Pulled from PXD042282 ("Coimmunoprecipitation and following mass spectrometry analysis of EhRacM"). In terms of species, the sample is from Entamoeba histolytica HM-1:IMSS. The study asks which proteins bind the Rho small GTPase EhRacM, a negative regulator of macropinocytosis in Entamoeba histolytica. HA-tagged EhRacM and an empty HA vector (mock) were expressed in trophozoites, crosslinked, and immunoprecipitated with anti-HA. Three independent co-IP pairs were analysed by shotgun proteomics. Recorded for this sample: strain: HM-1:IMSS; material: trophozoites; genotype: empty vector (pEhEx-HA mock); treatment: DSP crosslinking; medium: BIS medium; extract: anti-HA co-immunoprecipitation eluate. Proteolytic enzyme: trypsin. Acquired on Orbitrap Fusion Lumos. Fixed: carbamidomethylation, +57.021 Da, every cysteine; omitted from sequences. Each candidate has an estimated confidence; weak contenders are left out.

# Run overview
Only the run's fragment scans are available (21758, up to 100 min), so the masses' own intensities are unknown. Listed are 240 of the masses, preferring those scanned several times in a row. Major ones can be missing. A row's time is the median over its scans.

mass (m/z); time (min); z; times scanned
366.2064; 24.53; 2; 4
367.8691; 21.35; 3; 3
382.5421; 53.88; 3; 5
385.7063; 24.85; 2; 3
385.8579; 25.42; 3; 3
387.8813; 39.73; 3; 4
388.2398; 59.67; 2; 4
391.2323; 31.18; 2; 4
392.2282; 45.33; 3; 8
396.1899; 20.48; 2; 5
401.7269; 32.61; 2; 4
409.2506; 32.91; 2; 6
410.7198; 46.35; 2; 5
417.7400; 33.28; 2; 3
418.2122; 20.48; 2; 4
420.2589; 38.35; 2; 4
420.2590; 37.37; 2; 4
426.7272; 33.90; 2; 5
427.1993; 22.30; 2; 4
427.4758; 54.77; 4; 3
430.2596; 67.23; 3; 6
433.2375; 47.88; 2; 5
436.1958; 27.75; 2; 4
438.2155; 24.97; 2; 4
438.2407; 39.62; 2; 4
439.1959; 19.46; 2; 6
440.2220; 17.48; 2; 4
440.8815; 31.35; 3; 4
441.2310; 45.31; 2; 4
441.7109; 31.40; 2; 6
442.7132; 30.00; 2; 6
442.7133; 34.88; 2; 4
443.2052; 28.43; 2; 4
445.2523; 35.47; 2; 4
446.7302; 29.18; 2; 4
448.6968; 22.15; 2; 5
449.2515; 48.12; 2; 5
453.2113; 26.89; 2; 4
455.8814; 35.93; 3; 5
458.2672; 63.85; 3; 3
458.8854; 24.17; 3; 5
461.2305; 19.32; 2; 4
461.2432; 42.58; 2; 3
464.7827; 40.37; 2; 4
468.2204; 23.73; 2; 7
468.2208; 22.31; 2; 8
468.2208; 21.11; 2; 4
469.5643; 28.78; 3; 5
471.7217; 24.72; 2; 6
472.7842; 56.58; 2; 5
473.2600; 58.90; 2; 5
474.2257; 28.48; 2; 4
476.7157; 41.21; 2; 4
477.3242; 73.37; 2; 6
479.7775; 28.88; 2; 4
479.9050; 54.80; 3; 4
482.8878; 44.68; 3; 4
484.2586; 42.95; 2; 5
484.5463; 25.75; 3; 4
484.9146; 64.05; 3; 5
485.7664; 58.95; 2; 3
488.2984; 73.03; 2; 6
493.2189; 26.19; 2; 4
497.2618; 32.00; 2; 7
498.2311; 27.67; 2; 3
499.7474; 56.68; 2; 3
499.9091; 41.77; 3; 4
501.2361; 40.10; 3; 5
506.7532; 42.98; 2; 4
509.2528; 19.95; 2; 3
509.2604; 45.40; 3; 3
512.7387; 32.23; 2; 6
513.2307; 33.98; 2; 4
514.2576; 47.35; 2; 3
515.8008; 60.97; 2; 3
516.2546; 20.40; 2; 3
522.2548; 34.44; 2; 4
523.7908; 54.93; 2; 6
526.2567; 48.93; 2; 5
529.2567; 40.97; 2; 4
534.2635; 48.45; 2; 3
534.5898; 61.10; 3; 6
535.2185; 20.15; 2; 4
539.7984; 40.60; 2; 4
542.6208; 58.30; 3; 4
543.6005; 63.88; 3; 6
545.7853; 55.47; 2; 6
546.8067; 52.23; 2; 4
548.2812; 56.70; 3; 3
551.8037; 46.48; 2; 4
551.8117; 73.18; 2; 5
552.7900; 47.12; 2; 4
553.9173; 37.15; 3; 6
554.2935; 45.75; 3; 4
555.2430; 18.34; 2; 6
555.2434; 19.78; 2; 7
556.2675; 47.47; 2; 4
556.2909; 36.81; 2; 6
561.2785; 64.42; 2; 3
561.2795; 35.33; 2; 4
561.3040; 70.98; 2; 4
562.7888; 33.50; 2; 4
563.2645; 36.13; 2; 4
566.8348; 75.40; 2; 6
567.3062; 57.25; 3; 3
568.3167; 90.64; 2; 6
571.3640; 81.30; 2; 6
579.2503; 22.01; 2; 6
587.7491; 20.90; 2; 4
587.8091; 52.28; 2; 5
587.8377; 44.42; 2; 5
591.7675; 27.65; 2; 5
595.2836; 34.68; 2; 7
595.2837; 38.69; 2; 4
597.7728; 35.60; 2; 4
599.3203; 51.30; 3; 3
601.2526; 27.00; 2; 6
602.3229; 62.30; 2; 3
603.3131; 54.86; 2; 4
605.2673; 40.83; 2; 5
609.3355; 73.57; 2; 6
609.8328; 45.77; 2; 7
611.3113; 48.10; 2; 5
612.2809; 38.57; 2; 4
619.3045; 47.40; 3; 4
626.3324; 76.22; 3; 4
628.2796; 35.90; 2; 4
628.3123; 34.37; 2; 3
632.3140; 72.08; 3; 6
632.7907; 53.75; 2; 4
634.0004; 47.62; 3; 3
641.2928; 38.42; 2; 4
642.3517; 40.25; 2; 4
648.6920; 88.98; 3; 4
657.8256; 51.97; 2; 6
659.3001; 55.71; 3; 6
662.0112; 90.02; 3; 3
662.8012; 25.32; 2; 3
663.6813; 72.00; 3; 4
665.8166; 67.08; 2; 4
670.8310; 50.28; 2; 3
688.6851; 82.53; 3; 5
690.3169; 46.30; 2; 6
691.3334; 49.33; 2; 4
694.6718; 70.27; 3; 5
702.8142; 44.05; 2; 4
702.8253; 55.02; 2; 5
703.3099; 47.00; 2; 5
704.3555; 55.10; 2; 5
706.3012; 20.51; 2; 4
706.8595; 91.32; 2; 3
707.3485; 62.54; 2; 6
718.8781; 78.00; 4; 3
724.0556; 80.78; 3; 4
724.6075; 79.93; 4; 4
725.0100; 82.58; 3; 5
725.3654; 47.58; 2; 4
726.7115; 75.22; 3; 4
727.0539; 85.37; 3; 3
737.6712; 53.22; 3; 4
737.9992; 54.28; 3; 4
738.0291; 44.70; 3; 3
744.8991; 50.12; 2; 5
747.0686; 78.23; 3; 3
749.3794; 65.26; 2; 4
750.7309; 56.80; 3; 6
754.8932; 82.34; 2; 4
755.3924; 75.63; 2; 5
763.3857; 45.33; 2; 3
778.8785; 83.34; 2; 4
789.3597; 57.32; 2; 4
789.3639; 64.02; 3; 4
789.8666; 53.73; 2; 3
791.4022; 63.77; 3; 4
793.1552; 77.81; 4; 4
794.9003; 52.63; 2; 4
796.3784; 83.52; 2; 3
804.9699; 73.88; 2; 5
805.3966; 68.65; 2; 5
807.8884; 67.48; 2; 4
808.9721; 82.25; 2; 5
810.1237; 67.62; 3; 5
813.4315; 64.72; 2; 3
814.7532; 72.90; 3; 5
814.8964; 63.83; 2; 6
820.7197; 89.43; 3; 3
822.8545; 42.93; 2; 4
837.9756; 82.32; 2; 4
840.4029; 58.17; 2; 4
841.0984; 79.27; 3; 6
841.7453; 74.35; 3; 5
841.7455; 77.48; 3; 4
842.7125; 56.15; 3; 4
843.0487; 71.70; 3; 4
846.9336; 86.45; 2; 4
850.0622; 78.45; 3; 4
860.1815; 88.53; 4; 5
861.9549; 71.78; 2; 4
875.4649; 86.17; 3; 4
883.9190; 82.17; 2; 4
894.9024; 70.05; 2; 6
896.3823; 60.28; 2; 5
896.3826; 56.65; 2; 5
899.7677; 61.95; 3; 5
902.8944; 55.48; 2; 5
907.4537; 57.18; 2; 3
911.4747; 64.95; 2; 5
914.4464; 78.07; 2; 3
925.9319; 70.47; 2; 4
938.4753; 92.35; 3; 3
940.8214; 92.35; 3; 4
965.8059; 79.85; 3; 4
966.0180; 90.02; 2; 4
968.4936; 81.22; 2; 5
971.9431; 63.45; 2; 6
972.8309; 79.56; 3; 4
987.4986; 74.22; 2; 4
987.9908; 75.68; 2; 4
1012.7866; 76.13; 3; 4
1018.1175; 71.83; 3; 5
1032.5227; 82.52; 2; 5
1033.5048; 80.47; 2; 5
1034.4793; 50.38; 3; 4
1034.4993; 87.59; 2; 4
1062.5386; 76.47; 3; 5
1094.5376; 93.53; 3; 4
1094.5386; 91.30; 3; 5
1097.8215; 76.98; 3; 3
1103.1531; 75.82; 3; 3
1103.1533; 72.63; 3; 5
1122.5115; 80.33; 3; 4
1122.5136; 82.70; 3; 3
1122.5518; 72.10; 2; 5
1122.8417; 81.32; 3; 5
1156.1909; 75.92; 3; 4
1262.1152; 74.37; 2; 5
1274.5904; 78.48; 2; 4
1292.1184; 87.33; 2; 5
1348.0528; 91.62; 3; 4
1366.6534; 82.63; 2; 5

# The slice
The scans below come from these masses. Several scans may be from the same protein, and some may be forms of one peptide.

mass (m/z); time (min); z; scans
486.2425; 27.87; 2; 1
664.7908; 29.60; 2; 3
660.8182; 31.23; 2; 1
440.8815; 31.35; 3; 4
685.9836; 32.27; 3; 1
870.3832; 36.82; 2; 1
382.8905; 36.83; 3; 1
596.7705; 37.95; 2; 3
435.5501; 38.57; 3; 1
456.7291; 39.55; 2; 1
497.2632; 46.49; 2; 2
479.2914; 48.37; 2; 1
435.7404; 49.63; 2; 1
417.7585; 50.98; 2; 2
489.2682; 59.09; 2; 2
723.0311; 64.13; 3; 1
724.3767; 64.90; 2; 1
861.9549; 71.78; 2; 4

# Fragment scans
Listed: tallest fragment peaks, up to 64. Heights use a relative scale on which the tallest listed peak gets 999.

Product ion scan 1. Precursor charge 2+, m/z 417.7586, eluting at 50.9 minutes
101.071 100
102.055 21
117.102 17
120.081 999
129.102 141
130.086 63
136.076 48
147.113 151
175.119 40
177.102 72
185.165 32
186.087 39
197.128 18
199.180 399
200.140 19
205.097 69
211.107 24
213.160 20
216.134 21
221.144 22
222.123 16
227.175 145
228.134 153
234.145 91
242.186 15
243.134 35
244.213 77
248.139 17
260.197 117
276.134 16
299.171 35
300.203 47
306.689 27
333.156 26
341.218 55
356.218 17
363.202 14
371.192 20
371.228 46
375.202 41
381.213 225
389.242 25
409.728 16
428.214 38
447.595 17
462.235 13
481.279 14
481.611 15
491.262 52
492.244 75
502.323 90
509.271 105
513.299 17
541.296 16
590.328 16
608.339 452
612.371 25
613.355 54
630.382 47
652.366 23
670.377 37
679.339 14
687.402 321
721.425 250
Interpreted peaks: 101.071 (Q immonium), 120.081 (F immonium), 129.102 (y1-H2O), 130.086 (y1-NH3), 147.113 (y1), 185.165 (internal LV-CO), 199.180 (a2), 200.140 (internal VQ-CO), 213.160 (internal LV), 216.134 (y2-H2O), 227.175 (b2), 228.134 (internal VQ), 234.145 (y2), 248.139 (internal QF-CO), 276.134 (internal QF), 341.218 (internal LVQ), 363.202 (y3-H2O), 375.202 (internal VQF), 381.213 (y3), 462.235 (internal VQFS), 491.262 (y4-H2O), 492.244 (y4-NH3), 509.271 (y4), 590.328 (y5-H2O), 608.339 (y5), 721.425 (y6)
Proposed peptide: ILVQFSK [99%]
Source protein: Acetyl-CoA synthetase, putative (EHI_178960, C4LUV9)
Probable second peptide in the scan: FGQLELK, charge 2, m/z 417.74; its peaks: 205.097 (b2), 260.197 (y2), 333.156 (b3), 389.242 (y3), 502.323 (y4), 630.382 (y5), 687.402 (y6)

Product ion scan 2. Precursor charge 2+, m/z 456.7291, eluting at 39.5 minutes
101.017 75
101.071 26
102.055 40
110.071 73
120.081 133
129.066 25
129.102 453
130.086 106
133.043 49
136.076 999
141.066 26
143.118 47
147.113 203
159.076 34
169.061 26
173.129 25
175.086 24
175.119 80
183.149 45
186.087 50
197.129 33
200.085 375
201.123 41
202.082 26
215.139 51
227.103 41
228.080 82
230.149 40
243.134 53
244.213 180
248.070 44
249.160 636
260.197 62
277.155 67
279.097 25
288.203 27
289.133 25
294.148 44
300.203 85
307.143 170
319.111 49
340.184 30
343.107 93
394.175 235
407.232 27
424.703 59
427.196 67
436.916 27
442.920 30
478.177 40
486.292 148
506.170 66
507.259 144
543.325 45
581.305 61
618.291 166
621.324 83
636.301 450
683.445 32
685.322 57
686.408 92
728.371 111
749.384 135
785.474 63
Interpreted peaks: 102.055 (E immonium), 129.102 (y1-H2O), 130.086 (y1-NH3), 133.043 (C(cam) immonium), 136.076 (Y immonium), 147.113 (y1), 173.129 (internal LS-CO), 201.123 (internal LS), 215.139 (internal IE-CO), 243.134 (internal IE), 248.070 (internal SC), 249.160 (a2), 277.155 (b2), 289.133 (y2-H2O), 307.143 (y2), 394.175 (y3), 507.259 (y4), 618.291 (y5-H2O), 636.301 (y5), 749.384 (y6)
Proposed peptide: YIELSCK [99%]
Source protein: Uncharacterized protein (EHI_188850, C4M2V2)

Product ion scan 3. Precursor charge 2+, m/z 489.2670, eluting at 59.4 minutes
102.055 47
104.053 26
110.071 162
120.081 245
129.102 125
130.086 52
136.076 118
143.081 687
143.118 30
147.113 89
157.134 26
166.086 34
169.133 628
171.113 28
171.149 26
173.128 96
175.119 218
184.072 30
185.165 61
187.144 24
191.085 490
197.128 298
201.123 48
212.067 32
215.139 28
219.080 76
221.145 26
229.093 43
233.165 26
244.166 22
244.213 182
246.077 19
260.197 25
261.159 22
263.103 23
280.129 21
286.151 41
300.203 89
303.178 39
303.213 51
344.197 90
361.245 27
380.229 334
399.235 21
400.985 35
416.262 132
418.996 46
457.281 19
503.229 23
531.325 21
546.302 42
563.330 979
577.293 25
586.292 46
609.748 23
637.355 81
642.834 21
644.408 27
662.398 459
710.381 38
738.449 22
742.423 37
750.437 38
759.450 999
Interpreted peaks: 104.053 (M immonium), 120.081 (F immonium), 169.133 (internal PV-CO), 175.119 (y1), 191.085 (a2), 197.128 (internal PV), 219.080 (b2), 233.165 (internal FL-CO), 261.159 (internal FL), 286.151 (y2-NH3), 303.178 (y2), 344.197 (internal PVF), 380.229 (y6^2), 399.235 (y3-NH3), 416.262 (y3), 457.281 (internal PVFL), 546.302 (y4-NH3), 563.330 (y4), 662.398 (y5), 742.423 (y6-NH3), 759.450 (y6)
Proposed peptide: SMPVFLQR [99%]
Source protein: Transmembrane protein (EHI_057700, C4M705)

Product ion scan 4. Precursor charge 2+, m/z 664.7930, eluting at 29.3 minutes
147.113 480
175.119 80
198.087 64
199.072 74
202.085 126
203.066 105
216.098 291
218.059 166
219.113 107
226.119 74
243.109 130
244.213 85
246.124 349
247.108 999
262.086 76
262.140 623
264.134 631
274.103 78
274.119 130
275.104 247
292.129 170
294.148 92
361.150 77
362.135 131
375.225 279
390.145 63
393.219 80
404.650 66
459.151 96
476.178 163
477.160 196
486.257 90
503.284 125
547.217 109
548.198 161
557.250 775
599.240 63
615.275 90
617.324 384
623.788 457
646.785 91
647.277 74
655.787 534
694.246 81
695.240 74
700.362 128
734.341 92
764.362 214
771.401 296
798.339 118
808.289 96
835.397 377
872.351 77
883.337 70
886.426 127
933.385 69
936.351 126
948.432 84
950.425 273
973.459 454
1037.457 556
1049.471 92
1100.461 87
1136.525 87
Interpreted peaks: 147.113 (y1), 203.066 (internal SD), 243.109 (internal NQ), 262.086 (internal M[+15.9949]N), 262.140 (y2), 264.134 (a2), 274.103 (internal SDA), 274.119 (b2-H2O), 275.104 (b2-NH3), 292.129 (b2), 361.150 (b3-H2O), 362.135 (b3-NH3), 375.225 (y3), 390.145 (internal M[+15.9949]NQ), 476.178 (b4-H2O), 477.160 (b4-NH3), 486.257 (y4-NH3), 503.284 (y4), 547.217 (b5-H2O), 548.198 (b5-NH3), 617.324 (y5), 655.787 (precursor-H2O^2), 694.246 (b6-H2O), 695.240 (b6-NH3), 700.362 (y6-CH4SO), 764.362 (y6), 771.401 (y7-CH4SO), 808.289 (b7-H2O), 835.397 (y7), 886.426 (y8-CH4SO), 936.351 (b8-H2O), 950.425 (y8), 973.459 (y9-CH4SO), 1037.457 (y9), 1136.525 (y10-CH4SO)
Proposed peptide: QYSDAM[+15.9949]NQIDK [99%]
Source protein: Uncharacterized protein (EHI_188850, C4M2V2)

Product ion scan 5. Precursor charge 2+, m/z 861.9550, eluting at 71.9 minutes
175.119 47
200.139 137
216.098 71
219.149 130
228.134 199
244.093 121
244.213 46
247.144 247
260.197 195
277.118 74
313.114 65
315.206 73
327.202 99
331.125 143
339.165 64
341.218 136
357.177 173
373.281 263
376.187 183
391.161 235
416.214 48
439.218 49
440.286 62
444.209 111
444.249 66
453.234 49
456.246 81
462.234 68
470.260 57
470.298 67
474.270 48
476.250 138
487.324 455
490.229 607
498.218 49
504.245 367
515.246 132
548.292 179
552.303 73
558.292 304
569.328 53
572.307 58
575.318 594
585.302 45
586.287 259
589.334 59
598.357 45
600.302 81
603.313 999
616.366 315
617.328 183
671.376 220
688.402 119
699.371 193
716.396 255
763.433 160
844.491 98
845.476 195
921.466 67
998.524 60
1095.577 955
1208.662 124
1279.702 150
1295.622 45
Interpreted peaks: 175.119 (y1), 313.114 (b3-H2O), 331.125 (b3), 416.214 (a4), 444.209 (b4), 490.229 (y4), 498.218 (b5-NH3), 515.246 (b5), 548.292 (y10^2), 998.524 (y9), 1095.577 (y10), 1208.662 (y11), 1279.702 (y12)
Proposed peptide: DTNIALPPIGLQEADR [90%]
Source protein: Acetyl-CoA synthetase, putative (EHI_178960, C4LUV9)

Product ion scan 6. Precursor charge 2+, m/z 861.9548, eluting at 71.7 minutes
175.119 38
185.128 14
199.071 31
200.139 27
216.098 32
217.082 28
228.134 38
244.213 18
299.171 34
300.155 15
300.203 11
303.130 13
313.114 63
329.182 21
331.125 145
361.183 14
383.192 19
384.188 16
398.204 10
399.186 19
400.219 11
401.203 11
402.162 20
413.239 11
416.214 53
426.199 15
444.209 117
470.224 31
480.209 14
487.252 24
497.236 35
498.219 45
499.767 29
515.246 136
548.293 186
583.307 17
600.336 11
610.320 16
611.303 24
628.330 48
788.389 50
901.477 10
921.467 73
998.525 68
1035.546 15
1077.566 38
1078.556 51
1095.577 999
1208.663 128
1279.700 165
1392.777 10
Same precursor as scan 5 and at about the same time. Recurring here: scan 5's b4, b5, y1, y9, y10, y10^2, y11 and y12.
Interpreted peaks: 175.119 (y1), 185.128 (internal IA), 199.071 (b2-H2O), 200.139 (internal NI-CO), 216.098 (internal TN), 217.082 (b2), 228.134 (internal NI), 299.171 (internal NIA), 303.130 (a3), 313.114 (b3-H2O), 329.182 (internal TNI), 331.125 (b3), 361.183 (y3), 400.219 (internal TNIA), 416.214 (a4), 426.199 (b4-H2O), 444.209 (b4), 487.252 (a5), 497.236 (b5-H2O), 498.219 (b5-NH3), 499.767 (y9^2), 515.246 (b5), 548.293 (y10^2), 600.336 (a6), 610.320 (b6-H2O), 611.303 (b6-NH3), 628.330 (b6), 788.389 (y7), 901.477 (y8), 998.525 (y9), 1077.566 (y10-H2O), 1078.556 (y10-NH3), 1095.577 (y10), 1208.663 (y11), 1279.700 (y12), 1392.777 (y13)
Proposed peptide: DTNIALPPIGLQEADR [99%]
Source protein: Acetyl-CoA synthetase, putative (EHI_178960, C4LUV9)

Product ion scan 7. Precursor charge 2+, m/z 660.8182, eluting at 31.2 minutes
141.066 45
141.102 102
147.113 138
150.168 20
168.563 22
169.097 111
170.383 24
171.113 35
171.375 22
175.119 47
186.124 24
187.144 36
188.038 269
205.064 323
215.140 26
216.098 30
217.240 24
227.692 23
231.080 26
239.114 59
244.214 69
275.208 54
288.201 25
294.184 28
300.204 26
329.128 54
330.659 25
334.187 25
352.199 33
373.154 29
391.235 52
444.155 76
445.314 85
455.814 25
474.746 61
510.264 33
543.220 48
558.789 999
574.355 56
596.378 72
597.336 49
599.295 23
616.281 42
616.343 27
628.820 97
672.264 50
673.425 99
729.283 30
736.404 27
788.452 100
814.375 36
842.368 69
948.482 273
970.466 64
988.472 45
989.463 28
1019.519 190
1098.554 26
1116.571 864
Interpreted peaks: 141.066 (b2-CH4SO), 141.102 (internal PA-CO), 147.113 (y1), 169.097 (internal PA), 171.113 (internal GL), 205.064 (b2), 275.208 (y2), 329.128 (internal PAC), 373.154 (b4), 444.155 (internal PACD), 445.314 (y4), 474.746 (y8^2), 510.264 (y9^2), 543.220 (internal PACDV), 558.789 (y10^2), 574.355 (y5), 628.820 (precursor-CH4SO^2), 672.264 (internal PACDVE), 673.425 (y6), 788.452 (y7), 948.482 (y8), 1019.519 (y9), 1098.554 (y10-H2O), 1116.571 (y10)
Proposed peptide: GM[+15.9949]PACDVEGLKK [99%]
Source protein: Acetyl-CoA synthetase, putative (EHI_178960, C4LUV9)

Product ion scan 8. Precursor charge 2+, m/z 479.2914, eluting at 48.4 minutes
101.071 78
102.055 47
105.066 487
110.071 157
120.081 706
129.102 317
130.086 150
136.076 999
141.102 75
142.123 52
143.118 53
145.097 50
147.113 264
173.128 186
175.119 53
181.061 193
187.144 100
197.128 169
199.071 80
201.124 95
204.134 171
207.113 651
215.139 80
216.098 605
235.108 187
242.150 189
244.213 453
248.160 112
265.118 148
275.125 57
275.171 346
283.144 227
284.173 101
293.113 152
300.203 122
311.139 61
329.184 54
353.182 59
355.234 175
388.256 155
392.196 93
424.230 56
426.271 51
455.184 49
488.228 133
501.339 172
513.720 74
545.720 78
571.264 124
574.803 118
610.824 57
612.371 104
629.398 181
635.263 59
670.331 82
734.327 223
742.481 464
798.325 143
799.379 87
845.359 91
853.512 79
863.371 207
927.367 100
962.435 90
Interpreted peaks: 101.071 (Q immonium), 129.102 (y1-H2O), 130.086 (y1-NH3), 147.113 (y1), 199.071 (b2-NH3), 204.134 (y2), 216.098 (b2), 242.150 (internal IAG), 275.171 (y3), 329.184 (b3), 355.234 (internal LQL), 388.256 (y4), 426.271 (internal QLIA), 501.339 (y5), 612.371 (y6-NH3), 629.398 (y6), 742.481 (y7), 853.512 (y8-NH3)
Proposed peptide: SQLQLIAGK [99%]
Source protein: Uncharacterized protein (EHI_188850, C4M2V2)
Probable second peptide in the scan: ISFYEYM[+15.9949]GM[+15.9949]HK, charge 3, m/z 479.88; its peaks: 201.124 (b2), 284.173 (y2), 488.228 (y4), 635.263 (y5), 798.325 (y6), 927.367 (y7)

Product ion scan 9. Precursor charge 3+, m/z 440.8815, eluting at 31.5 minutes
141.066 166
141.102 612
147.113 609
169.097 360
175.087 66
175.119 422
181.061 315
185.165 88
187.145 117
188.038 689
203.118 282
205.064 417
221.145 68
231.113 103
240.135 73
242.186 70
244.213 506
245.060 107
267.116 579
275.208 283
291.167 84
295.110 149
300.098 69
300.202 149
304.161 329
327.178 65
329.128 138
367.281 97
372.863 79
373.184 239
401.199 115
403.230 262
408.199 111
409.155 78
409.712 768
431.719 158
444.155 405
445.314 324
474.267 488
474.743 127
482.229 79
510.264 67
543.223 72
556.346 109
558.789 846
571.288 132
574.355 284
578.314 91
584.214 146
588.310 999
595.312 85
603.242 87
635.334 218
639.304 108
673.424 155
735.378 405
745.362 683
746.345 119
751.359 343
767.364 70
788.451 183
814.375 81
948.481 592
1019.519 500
The same neutral mass as scan 7, at another charge and at about the same time. The peaks in common include that scan's y5, y6, y7, y8, y8^2, y9, y9^2 and y10^2.
Interpreted peaks: 141.066 (b2-CH4SO), 147.113 (y1), 205.064 (b2), 275.208 (y2), 329.128 (internal PAC), 372.863 (y10^3), 444.155 (internal PACD), 445.314 (y4), 474.743 (y8^2), 510.264 (y9^2), 543.223 (internal PACDV), 556.346 (y5-H2O), 558.789 (y10^2), 574.355 (y5), 584.214 (b6-CH4SO), 673.424 (y6), 788.451 (y7), 948.481 (y8), 1019.519 (y9)
Proposed peptide: GM[+15.9949]PACDVEGLKK [99%]
Source protein: Acetyl-CoA synthetase, putative (EHI_178960, C4LUV9)
Probable second peptide in the scan: M[+15.9949]FNAVER, charge 2, m/z 441.71; its peaks: 175.119 (y1), 295.110 (b2), 304.161 (y2), 403.230 (y3), 409.155 (b3), 474.267 (y4), 588.310 (y5), 735.378 (y6)

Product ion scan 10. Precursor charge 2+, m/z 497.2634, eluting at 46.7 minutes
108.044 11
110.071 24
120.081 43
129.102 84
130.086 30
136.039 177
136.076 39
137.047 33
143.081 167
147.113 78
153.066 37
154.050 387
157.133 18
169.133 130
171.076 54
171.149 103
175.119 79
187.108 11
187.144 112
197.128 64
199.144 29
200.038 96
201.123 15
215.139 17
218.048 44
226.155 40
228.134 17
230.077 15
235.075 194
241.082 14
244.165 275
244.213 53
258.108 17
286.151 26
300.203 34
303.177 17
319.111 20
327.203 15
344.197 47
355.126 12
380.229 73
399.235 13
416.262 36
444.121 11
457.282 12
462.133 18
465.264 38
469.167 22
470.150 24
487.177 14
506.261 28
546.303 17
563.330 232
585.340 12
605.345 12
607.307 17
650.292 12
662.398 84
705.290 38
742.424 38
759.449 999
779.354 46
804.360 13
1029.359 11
Relative to scan 3, this peptide measures about 15.99 Da heavier. Recurring here: that scan's y1, y2, y3, y4, y5, y6 and y6^2. Shifted by that mass: scan 3's b2 to 235.075.
Interpreted peaks: 120.081 (F immonium), 169.133 (internal PV-CO), 171.076 (b2-CH4SO), 175.119 (y1), 197.128 (internal PV), 235.075 (b2), 286.151 (y2-NH3), 303.177 (y2), 344.197 (internal PVF), 380.229 (y6^2), 399.235 (y3-NH3), 416.262 (y3), 457.282 (internal PVFL), 465.264 (precursor-CH4SO^2), 546.303 (y4-NH3), 563.330 (y4), 585.340 (internal PVFLQ), 662.398 (y5), 742.424 (y6-NH3), 759.449 (y6)
Proposed peptide: SM[+15.9949]PVFLQR [99%]
Source protein: Transmembrane protein (EHI_057700, C4M705)

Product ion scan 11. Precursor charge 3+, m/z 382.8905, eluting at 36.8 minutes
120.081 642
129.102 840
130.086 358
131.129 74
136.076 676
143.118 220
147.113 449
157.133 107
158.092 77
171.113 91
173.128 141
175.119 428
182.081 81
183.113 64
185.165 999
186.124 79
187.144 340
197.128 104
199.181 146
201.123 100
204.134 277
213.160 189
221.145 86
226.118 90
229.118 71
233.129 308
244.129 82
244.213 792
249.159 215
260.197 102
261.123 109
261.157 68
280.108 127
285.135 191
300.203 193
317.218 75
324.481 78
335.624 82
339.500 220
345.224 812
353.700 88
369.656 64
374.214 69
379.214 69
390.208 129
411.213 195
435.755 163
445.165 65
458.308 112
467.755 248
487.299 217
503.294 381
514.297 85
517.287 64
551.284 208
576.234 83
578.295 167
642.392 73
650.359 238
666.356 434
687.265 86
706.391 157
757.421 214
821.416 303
Interpreted peaks: 129.102 (y1-H2O), 130.086 (y1-NH3), 147.113 (y1), 185.165 (a2), 186.124 (y2-H2O), 204.134 (y2), 213.160 (b2), 317.218 (y3), 353.700 (y6^2), 379.214 (y7-CH4SO^2), 411.213 (y7^2), 435.755 (y8-CH4SO^2), 467.755 (y8^2), 514.297 (y5-CH4SO), 517.287 (y9^2), 578.295 (y5), 642.392 (y6-CH4SO), 706.391 (y6), 757.421 (y7-CH4SO), 821.416 (y7)
Proposed peptide: IVLDKNM[+15.9949]IGK [99%]
Source protein: Acetyl-CoA synthetase, putative (EHI_178960, C4LUV9)

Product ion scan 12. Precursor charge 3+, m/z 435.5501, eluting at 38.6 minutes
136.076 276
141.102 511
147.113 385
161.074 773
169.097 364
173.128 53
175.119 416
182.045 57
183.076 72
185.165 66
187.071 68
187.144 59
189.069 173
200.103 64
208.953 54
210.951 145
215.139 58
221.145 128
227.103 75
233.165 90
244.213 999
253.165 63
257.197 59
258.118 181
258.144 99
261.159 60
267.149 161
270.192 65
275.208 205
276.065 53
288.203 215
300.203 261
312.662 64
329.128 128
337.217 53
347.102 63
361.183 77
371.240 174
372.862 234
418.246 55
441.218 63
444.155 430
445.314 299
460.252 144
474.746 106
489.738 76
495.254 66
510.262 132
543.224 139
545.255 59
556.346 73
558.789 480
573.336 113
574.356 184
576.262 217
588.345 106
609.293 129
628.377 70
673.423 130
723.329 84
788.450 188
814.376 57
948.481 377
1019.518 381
Relative to scan 7, this peptide measures about 15.99 Da lighter. The peaks in common include that scan's y5, y6, y7, y8, y8^2, y9, y9^2 and y10^2. Shifted by that mass: scan 7's b2 to 189.069.
Interpreted peaks: 147.113 (y1), 161.074 (a2), 189.069 (b2), 257.197 (y2-H2O), 275.208 (y2), 329.128 (internal PAC), 337.217 (y6^2), 347.102 (internal ACD), 372.862 (y10^3), 444.155 (internal PACD), 445.314 (y4), 474.746 (y8^2), 510.262 (y9^2), 543.224 (internal PACDV), 556.346 (y5-H2O), 558.789 (y10^2), 574.356 (y5), 673.423 (y6), 788.450 (y7), 948.481 (y8), 1019.518 (y9)
Proposed peptide: GMPACDVEGLKK [99%]
Source protein: Acetyl-CoA synthetase, putative (EHI_178960, C4LUV9)

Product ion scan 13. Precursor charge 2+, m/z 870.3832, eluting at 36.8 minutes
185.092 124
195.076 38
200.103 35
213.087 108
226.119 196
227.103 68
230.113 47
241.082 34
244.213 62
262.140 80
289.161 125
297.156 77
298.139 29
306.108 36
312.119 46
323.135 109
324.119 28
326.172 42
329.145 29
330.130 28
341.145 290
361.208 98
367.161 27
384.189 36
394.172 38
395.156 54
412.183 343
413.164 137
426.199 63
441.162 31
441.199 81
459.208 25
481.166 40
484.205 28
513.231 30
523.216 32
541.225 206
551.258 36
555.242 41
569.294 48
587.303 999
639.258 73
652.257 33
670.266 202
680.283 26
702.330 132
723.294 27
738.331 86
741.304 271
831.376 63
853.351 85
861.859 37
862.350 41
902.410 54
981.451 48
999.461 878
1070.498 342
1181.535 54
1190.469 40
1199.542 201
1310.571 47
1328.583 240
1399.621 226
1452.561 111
Interpreted peaks: 185.092 (a2), 195.076 (b2-H2O), 200.103 (internal QA), 213.087 (b2), 226.119 (internal PQ), 227.103 (internal PE), 262.140 (y2), 297.156 (internal PQA), 298.139 (internal EAP), 312.119 (internal AEE-H2O), 323.135 (b3-H2O), 324.119 (b3-NH3), 326.172 (internal PEV), 329.145 (internal QAE), 330.130 (internal AEE), 341.145 (b3), 361.208 (y3), 384.189 (a4), 394.172 (b4-H2O), 395.156 (b4-NH3), 412.183 (b4), 413.164 (internal PAED), 426.199 (internal PQAE), 441.199 (internal DPEV), 513.231 (a5), 523.216 (b5-H2O), 541.225 (b5), 555.242 (internal PQAEE), 569.294 (y5-H2O), 587.303 (y5), 639.258 (internal PAEDPE), 652.257 (b6-H2O), 670.266 (b6), 702.330 (y6), 723.294 (b7-H2O), 741.304 (b7), 831.376 (y7), 902.410 (y8), 981.451 (y9-H2O), 999.461 (y9), 1070.498 (y10), 1181.535 (y11-H2O), 1199.542 (y11), 1310.571 (y12-H2O), 1328.583 (y12), 1399.621 (y13)
Proposed peptide: DPQAEEAPAEDPEVDK [99%]
Source protein: Transmembrane protein (EHI_057700, C4M705)

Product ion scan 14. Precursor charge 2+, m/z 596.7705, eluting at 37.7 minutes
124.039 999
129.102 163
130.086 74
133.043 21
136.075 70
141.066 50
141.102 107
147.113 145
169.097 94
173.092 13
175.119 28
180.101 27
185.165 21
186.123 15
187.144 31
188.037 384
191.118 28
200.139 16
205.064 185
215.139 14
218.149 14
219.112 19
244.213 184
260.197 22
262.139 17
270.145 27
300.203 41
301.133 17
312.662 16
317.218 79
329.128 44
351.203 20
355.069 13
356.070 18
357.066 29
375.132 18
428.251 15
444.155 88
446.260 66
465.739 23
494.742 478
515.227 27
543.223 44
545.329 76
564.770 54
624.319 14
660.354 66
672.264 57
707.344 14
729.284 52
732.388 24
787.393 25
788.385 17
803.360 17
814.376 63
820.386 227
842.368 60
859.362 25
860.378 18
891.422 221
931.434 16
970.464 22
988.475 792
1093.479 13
Relative to scan 7, the neutral mass is about 128.10 Da lighter. Shared peaks include scan 7's b2 and y1. Shifted by that mass: scan 7's y4 to 317.218 (y3 here), y5 to 446.260 (y4 here), y6 to 545.329 (y5 here), y7 to 660.354 (y6 here), y8 to 820.386 (y7 here).
Interpreted peaks: 129.102 (y1-H2O), 130.086 (y1-NH3), 133.043 (C(cam) immonium), 141.066 (b2-CH4SO), 141.102 (internal PA-CO), 147.113 (y1), 169.097 (internal PA), 205.064 (b2), 260.197 (y2), 317.218 (y3), 329.128 (internal PAC), 375.132 (internal CDV), 428.251 (y4-H2O), 444.155 (internal PACD), 446.260 (y4), 494.742 (y9^2), 543.223 (internal PACDV), 545.329 (y5), 564.770 (precursor-CH4SO^2), 660.354 (y6), 672.264 (internal PACDVE), 803.360 (y7-NH3), 820.386 (y7), 891.422 (y8), 970.464 (y9-H2O), 988.475 (y9)
Proposed peptide: GM[+15.9949]PACDVEGLK [99%]
Source protein: Acetyl-CoA synthetase, putative (EHI_178960, C4LUV9)

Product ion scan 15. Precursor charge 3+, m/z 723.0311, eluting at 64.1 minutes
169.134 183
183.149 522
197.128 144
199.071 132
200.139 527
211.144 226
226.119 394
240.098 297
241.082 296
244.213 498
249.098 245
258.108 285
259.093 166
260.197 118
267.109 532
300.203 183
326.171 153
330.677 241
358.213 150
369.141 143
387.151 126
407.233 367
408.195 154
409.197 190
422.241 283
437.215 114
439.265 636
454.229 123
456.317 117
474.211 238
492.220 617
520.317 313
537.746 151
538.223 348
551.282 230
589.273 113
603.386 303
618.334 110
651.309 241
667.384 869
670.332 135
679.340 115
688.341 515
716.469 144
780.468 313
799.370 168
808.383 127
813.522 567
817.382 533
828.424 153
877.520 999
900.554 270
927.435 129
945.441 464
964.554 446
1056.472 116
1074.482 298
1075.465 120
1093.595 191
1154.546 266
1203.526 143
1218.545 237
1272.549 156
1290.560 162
Interpreted peaks: 169.134 (internal PV-CO), 183.149 (internal PI-CO), 197.128 (internal PV), 211.144 (internal PI), 226.119 (internal PQ), 240.098 (internal EQ-H2O), 241.082 (internal EE-H2O), 249.098 (b2-H2O), 258.108 (internal EQ), 259.093 (internal EE), 260.197 (y2), 267.109 (b2), 326.171 (internal PVE), 358.213 (internal PIF), 369.141 (internal EQE-H2O), 387.151 (internal EQE), 407.233 (y3), 408.195 (internal FIM[+15.9949]), 409.197 (b7^2), 422.241 (internal PQPV), 439.265 (y7^2), 454.229 (internal QPVE), 456.317 (y4-CH4SO), 474.211 (b4-H2O), 492.220 (b4), 520.317 (y4), 537.746 (b9^2), 551.282 (internal PQPVE), 589.273 (b5), 603.386 (y5-CH4SO), 618.334 (internal PIFIM[+15.9949]), 667.384 (y5), 670.332 (b6-H2O), 679.340 (internal PQPVEQ), 688.341 (b6), 716.469 (y6-CH4SO), 780.468 (y6), 799.370 (b7-H2O), 813.522 (y7-CH4SO), 817.382 (b7), 877.520 (y7), 900.554 (y8-CH4SO), 927.435 (b8-H2O), 945.441 (b8), 964.554 (y8), 1056.472 (b9-H2O), 1074.482 (b9), 1093.595 (y9), 1203.526 (b10), 1272.549 (b11-H2O), 1290.560 (b11)
Proposed peptide: EHPQPVEQEESPIFIM[+15.9949]IK [99%]
Source protein: Transmembrane protein (EHI_057700, C4M705)

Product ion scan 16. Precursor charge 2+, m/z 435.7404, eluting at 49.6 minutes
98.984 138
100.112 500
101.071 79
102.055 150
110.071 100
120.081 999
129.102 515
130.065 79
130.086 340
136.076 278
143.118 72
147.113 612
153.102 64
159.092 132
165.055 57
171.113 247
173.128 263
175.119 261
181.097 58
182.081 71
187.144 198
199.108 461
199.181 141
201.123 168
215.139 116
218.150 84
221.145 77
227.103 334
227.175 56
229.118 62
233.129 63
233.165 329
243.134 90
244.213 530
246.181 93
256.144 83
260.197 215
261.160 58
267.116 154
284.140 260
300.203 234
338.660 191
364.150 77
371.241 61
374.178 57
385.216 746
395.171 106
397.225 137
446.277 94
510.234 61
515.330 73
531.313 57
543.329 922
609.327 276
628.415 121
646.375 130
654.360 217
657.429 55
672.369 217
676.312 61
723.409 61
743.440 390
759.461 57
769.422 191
Interpreted peaks: 102.055 (E immonium), 129.102 (y1-H2O), 130.086 (y1-NH3), 147.113 (y1), 159.092 (W immonium), 171.113 (a2), 181.097 (b2-H2O), 199.108 (b2), 260.197 (y2), 385.216 (y6^2), 397.225 (internal PWL), 446.277 (y3), 510.234 (internal PEPW), 543.329 (y4), 654.360 (y5-H2O), 672.369 (y5), 769.422 (y6)
Proposed peptide: TPEPWLK [99%]
Source protein: Nitroreductase family protein (EHI_106330, C4M397)

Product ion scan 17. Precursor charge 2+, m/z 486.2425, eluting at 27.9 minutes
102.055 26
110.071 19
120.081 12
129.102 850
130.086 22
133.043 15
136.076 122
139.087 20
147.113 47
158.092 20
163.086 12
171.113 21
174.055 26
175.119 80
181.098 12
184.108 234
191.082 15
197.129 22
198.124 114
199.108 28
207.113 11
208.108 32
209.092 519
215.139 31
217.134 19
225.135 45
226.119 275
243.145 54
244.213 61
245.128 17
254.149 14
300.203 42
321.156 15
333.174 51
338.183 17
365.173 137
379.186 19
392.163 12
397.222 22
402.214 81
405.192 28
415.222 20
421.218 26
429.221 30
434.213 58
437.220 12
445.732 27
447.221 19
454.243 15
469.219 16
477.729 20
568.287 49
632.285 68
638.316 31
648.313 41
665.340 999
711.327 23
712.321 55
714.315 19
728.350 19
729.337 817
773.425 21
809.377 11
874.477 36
Interpreted peaks: 120.081 (F immonium), 136.076 (Y immonium), 158.092 (y1-NH3), 175.119 (y1), 225.135 (b2-H2O), 226.119 (b2-NH3), 243.145 (b2), 321.156 (y2-NH3), 333.174 (y5-CH4SO^2), 338.183 (y2), 365.173 (y5^2), 392.163 (internal PFM[+15.9949]), 397.222 (y6-CH4SO^2), 421.218 (y3-CH4SO), 429.221 (y6^2), 454.243 (precursor-CH4SO^2), 477.729 (precursor-NH3^2), 568.287 (y4-CH4SO), 632.285 (y4), 665.340 (y5-CH4SO), 729.337 (y5)
Proposed peptide: NKPFM[+15.9949]YR [99%]
Source protein: Transmembrane protein (EHI_057700, C4M705)

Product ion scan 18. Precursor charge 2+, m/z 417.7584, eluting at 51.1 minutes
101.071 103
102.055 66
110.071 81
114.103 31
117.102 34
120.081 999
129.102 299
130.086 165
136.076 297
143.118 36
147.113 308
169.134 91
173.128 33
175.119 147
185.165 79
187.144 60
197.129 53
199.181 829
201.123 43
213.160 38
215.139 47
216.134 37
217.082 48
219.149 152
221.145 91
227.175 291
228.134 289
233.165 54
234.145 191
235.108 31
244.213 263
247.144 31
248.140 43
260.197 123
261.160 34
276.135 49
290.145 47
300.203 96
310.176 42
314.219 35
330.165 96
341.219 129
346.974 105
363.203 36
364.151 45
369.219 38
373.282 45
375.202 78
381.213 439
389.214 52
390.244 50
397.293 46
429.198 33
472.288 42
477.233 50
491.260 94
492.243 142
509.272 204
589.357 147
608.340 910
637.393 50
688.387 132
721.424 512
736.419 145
Same precursor as scan 1 and at about the same time. The peaks in common include scan 1's b2, y1, y2, y3, y4, y5 and y6.
Interpreted peaks: 101.071 (Q immonium), 120.081 (F immonium), 129.102 (y1-H2O), 130.086 (y1-NH3), 147.113 (y1), 185.165 (internal LV-CO), 199.181 (a2), 213.160 (internal LV), 216.134 (y2-H2O), 227.175 (b2), 228.134 (internal VQ), 234.145 (y2), 235.108 (internal FS), 248.140 (internal QF-CO), 276.135 (internal QF), 341.219 (internal LVQ), 363.203 (y3-H2O), 375.202 (internal VQF), 381.213 (y3), 491.260 (y4-H2O), 492.243 (y4-NH3), 509.272 (y4), 608.340 (y5), 721.424 (y6)
Proposed peptide: ILVQFSK [99%]
Source protein: Acetyl-CoA synthetase, putative (EHI_178960, C4LUV9)

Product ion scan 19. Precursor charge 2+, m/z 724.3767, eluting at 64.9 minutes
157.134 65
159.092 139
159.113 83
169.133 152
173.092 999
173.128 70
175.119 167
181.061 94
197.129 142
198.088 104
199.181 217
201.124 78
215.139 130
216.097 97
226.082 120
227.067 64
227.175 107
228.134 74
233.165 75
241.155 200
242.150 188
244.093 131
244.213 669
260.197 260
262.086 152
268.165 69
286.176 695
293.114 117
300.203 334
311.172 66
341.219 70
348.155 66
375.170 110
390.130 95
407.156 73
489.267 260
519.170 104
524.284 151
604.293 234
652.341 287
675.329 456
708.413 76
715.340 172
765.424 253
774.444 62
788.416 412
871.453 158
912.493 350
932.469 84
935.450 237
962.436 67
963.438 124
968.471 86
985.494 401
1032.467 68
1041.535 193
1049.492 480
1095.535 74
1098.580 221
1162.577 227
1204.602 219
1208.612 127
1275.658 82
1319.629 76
Interpreted peaks: 173.092 (b2), 260.197 (y2), 268.165 (b3-H2O), 286.176 (b3), 341.219 (internal LLN), 375.170 (internal LNM[+15.9949]), 489.267 (y4), 604.293 (y5), 675.329 (y6), 788.416 (y7), 871.453 (y8-CH4SO), 935.450 (y8), 985.494 (y9-CH4SO), 1032.467 (y9-NH3), 1049.492 (y9), 1098.580 (y10-CH4SO), 1162.577 (y10), 1275.658 (y11)
Proposed peptide: TALLNM[+15.9949]LADNDLK [99%]
Source protein: ADP ribosylation factor, putative (EHI_073440, C4LXK8)

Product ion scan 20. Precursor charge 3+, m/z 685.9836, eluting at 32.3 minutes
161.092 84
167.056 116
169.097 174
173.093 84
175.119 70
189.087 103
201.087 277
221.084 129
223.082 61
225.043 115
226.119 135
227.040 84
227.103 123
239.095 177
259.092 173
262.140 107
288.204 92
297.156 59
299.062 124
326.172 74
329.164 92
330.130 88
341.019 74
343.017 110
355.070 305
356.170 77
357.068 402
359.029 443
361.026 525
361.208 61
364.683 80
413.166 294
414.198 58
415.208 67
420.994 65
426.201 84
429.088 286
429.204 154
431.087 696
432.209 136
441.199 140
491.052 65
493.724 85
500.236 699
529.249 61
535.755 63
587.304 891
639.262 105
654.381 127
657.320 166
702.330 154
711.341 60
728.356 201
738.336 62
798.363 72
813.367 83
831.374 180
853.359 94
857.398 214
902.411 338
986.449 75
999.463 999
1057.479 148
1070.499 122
Relative to scan 13, this peptide measures about 316.18 Da heavier. Recurring here: scan 13's y2, y3, y5, y6, y7, y8, y9 and y10. Shifted by that mass: that scan's b3 to 657.320 (b6 here), b4 to 728.356 (b7 here), b5 to 857.398 (b8 here), b6 to 986.449 (b9 here), b7 to 1057.479 (b10 here).
Interpreted peaks: 161.092 (a2), 169.097 (internal AP), 173.093 (internal AE-CO), 189.087 (b2), 201.087 (internal AE), 226.119 (internal PQ), 227.103 (internal PE), 259.092 (internal EE), 262.140 (y2), 297.156 (internal PQA), 326.172 (internal PEV), 329.164 (b6^2), 330.130 (internal AEE), 356.170 (b7-NH3^2), 361.208 (y3), 364.683 (b7^2), 413.166 (internal PAED), 414.198 (b4-H2O), 426.201 (internal PQAE), 429.204 (b8^2), 432.209 (b4), 441.199 (internal DPEV), 493.724 (b9^2), 500.236 (y9^2), 529.249 (b10^2), 535.755 (y10^2), 587.304 (y5), 639.262 (internal PAEDPE), 657.320 (b6), 702.330 (y6), 728.356 (b7), 813.367 (y7-H2O), 831.374 (y7), 857.398 (b8), 902.411 (y8), 986.449 (b9), 999.463 (y9), 1057.479 (b10), 1070.499 (y10)
Proposed peptide: TSKDPQAEEAPAEDPEVDK [99%]
Source protein: Transmembrane protein (EHI_057700, C4M705)

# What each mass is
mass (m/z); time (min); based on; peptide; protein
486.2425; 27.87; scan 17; NKPFM[+15.9949]YR; Transmembrane protein (C4M705)
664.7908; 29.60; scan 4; QYSDAM[+15.9949]NQIDK; Uncharacterized protein (C4M2V2)
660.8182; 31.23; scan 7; GM[+15.9949]PACDVEGLKK; Acetyl-CoA synthetase, putative (C4LUV9)
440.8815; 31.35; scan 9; GM[+15.9949]PACDVEGLKK; Acetyl-CoA synthetase, putative (C4LUV9)
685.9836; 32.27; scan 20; TSKDPQAEEAPAEDPEVDK; Transmembrane protein (C4M705)
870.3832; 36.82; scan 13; DPQAEEAPAEDPEVDK; Transmembrane protein (C4M705)
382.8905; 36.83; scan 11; IVLDKNM[+15.9949]IGK; Acetyl-CoA synthetase, putative (C4LUV9)
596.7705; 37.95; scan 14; GM[+15.9949]PACDVEGLK; Acetyl-CoA synthetase, putative (C4LUV9)
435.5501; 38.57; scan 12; GMPACDVEGLKK; Acetyl-CoA synthetase, putative (C4LUV9)
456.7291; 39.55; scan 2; YIELSCK; Uncharacterized protein (C4M2V2)
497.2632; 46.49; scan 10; SM[+15.9949]PVFLQR; Transmembrane protein (C4M705)
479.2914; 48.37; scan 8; SQLQLIAGK; Uncharacterized protein (C4M2V2)
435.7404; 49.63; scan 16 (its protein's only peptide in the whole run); TPEPWLK; Nitroreductase family protein (C4M397) (rests on one peptide)
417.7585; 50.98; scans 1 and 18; ILVQFSK; Acetyl-CoA synthetase, putative (C4LUV9)
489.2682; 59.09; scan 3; SMPVFLQR; Transmembrane protein (C4M705)
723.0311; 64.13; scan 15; EHPQPVEQEESPIFIM[+15.9949]IK; Transmembrane protein (C4M705)
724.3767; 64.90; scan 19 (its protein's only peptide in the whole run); TALLNM[+15.9949]LADNDLK; ADP ribosylation factor, putative (C4LXK8) (rests on one peptide)
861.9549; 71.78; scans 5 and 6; DTNIALPPIGLQEADR; Acetyl-CoA synthetase, putative (C4LUV9)

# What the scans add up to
- Scans 1, 5, 6, 7, 9, 11, 12, 14 and 18: 5 peptides of Acetyl-CoA synthetase, putative (EHI_178960, C4LUV9). These scans cover residues 613-628, 644-662 and 692-701 of its 713 residues.
- Scans 2, 4 and 8: 3 peptides of Uncharacterized protein (EHI_188850, C4M2V2). These scans cover residues 32-42, 116-124 and 198-204 of its 225 residues.
- Scans 3, 10, 13, 15, 17 and 20: 5 peptides of Transmembrane protein (EHI_057700, C4M705). These scans cover residues 168-186, 224-249 and 311-317 of its 399 residues.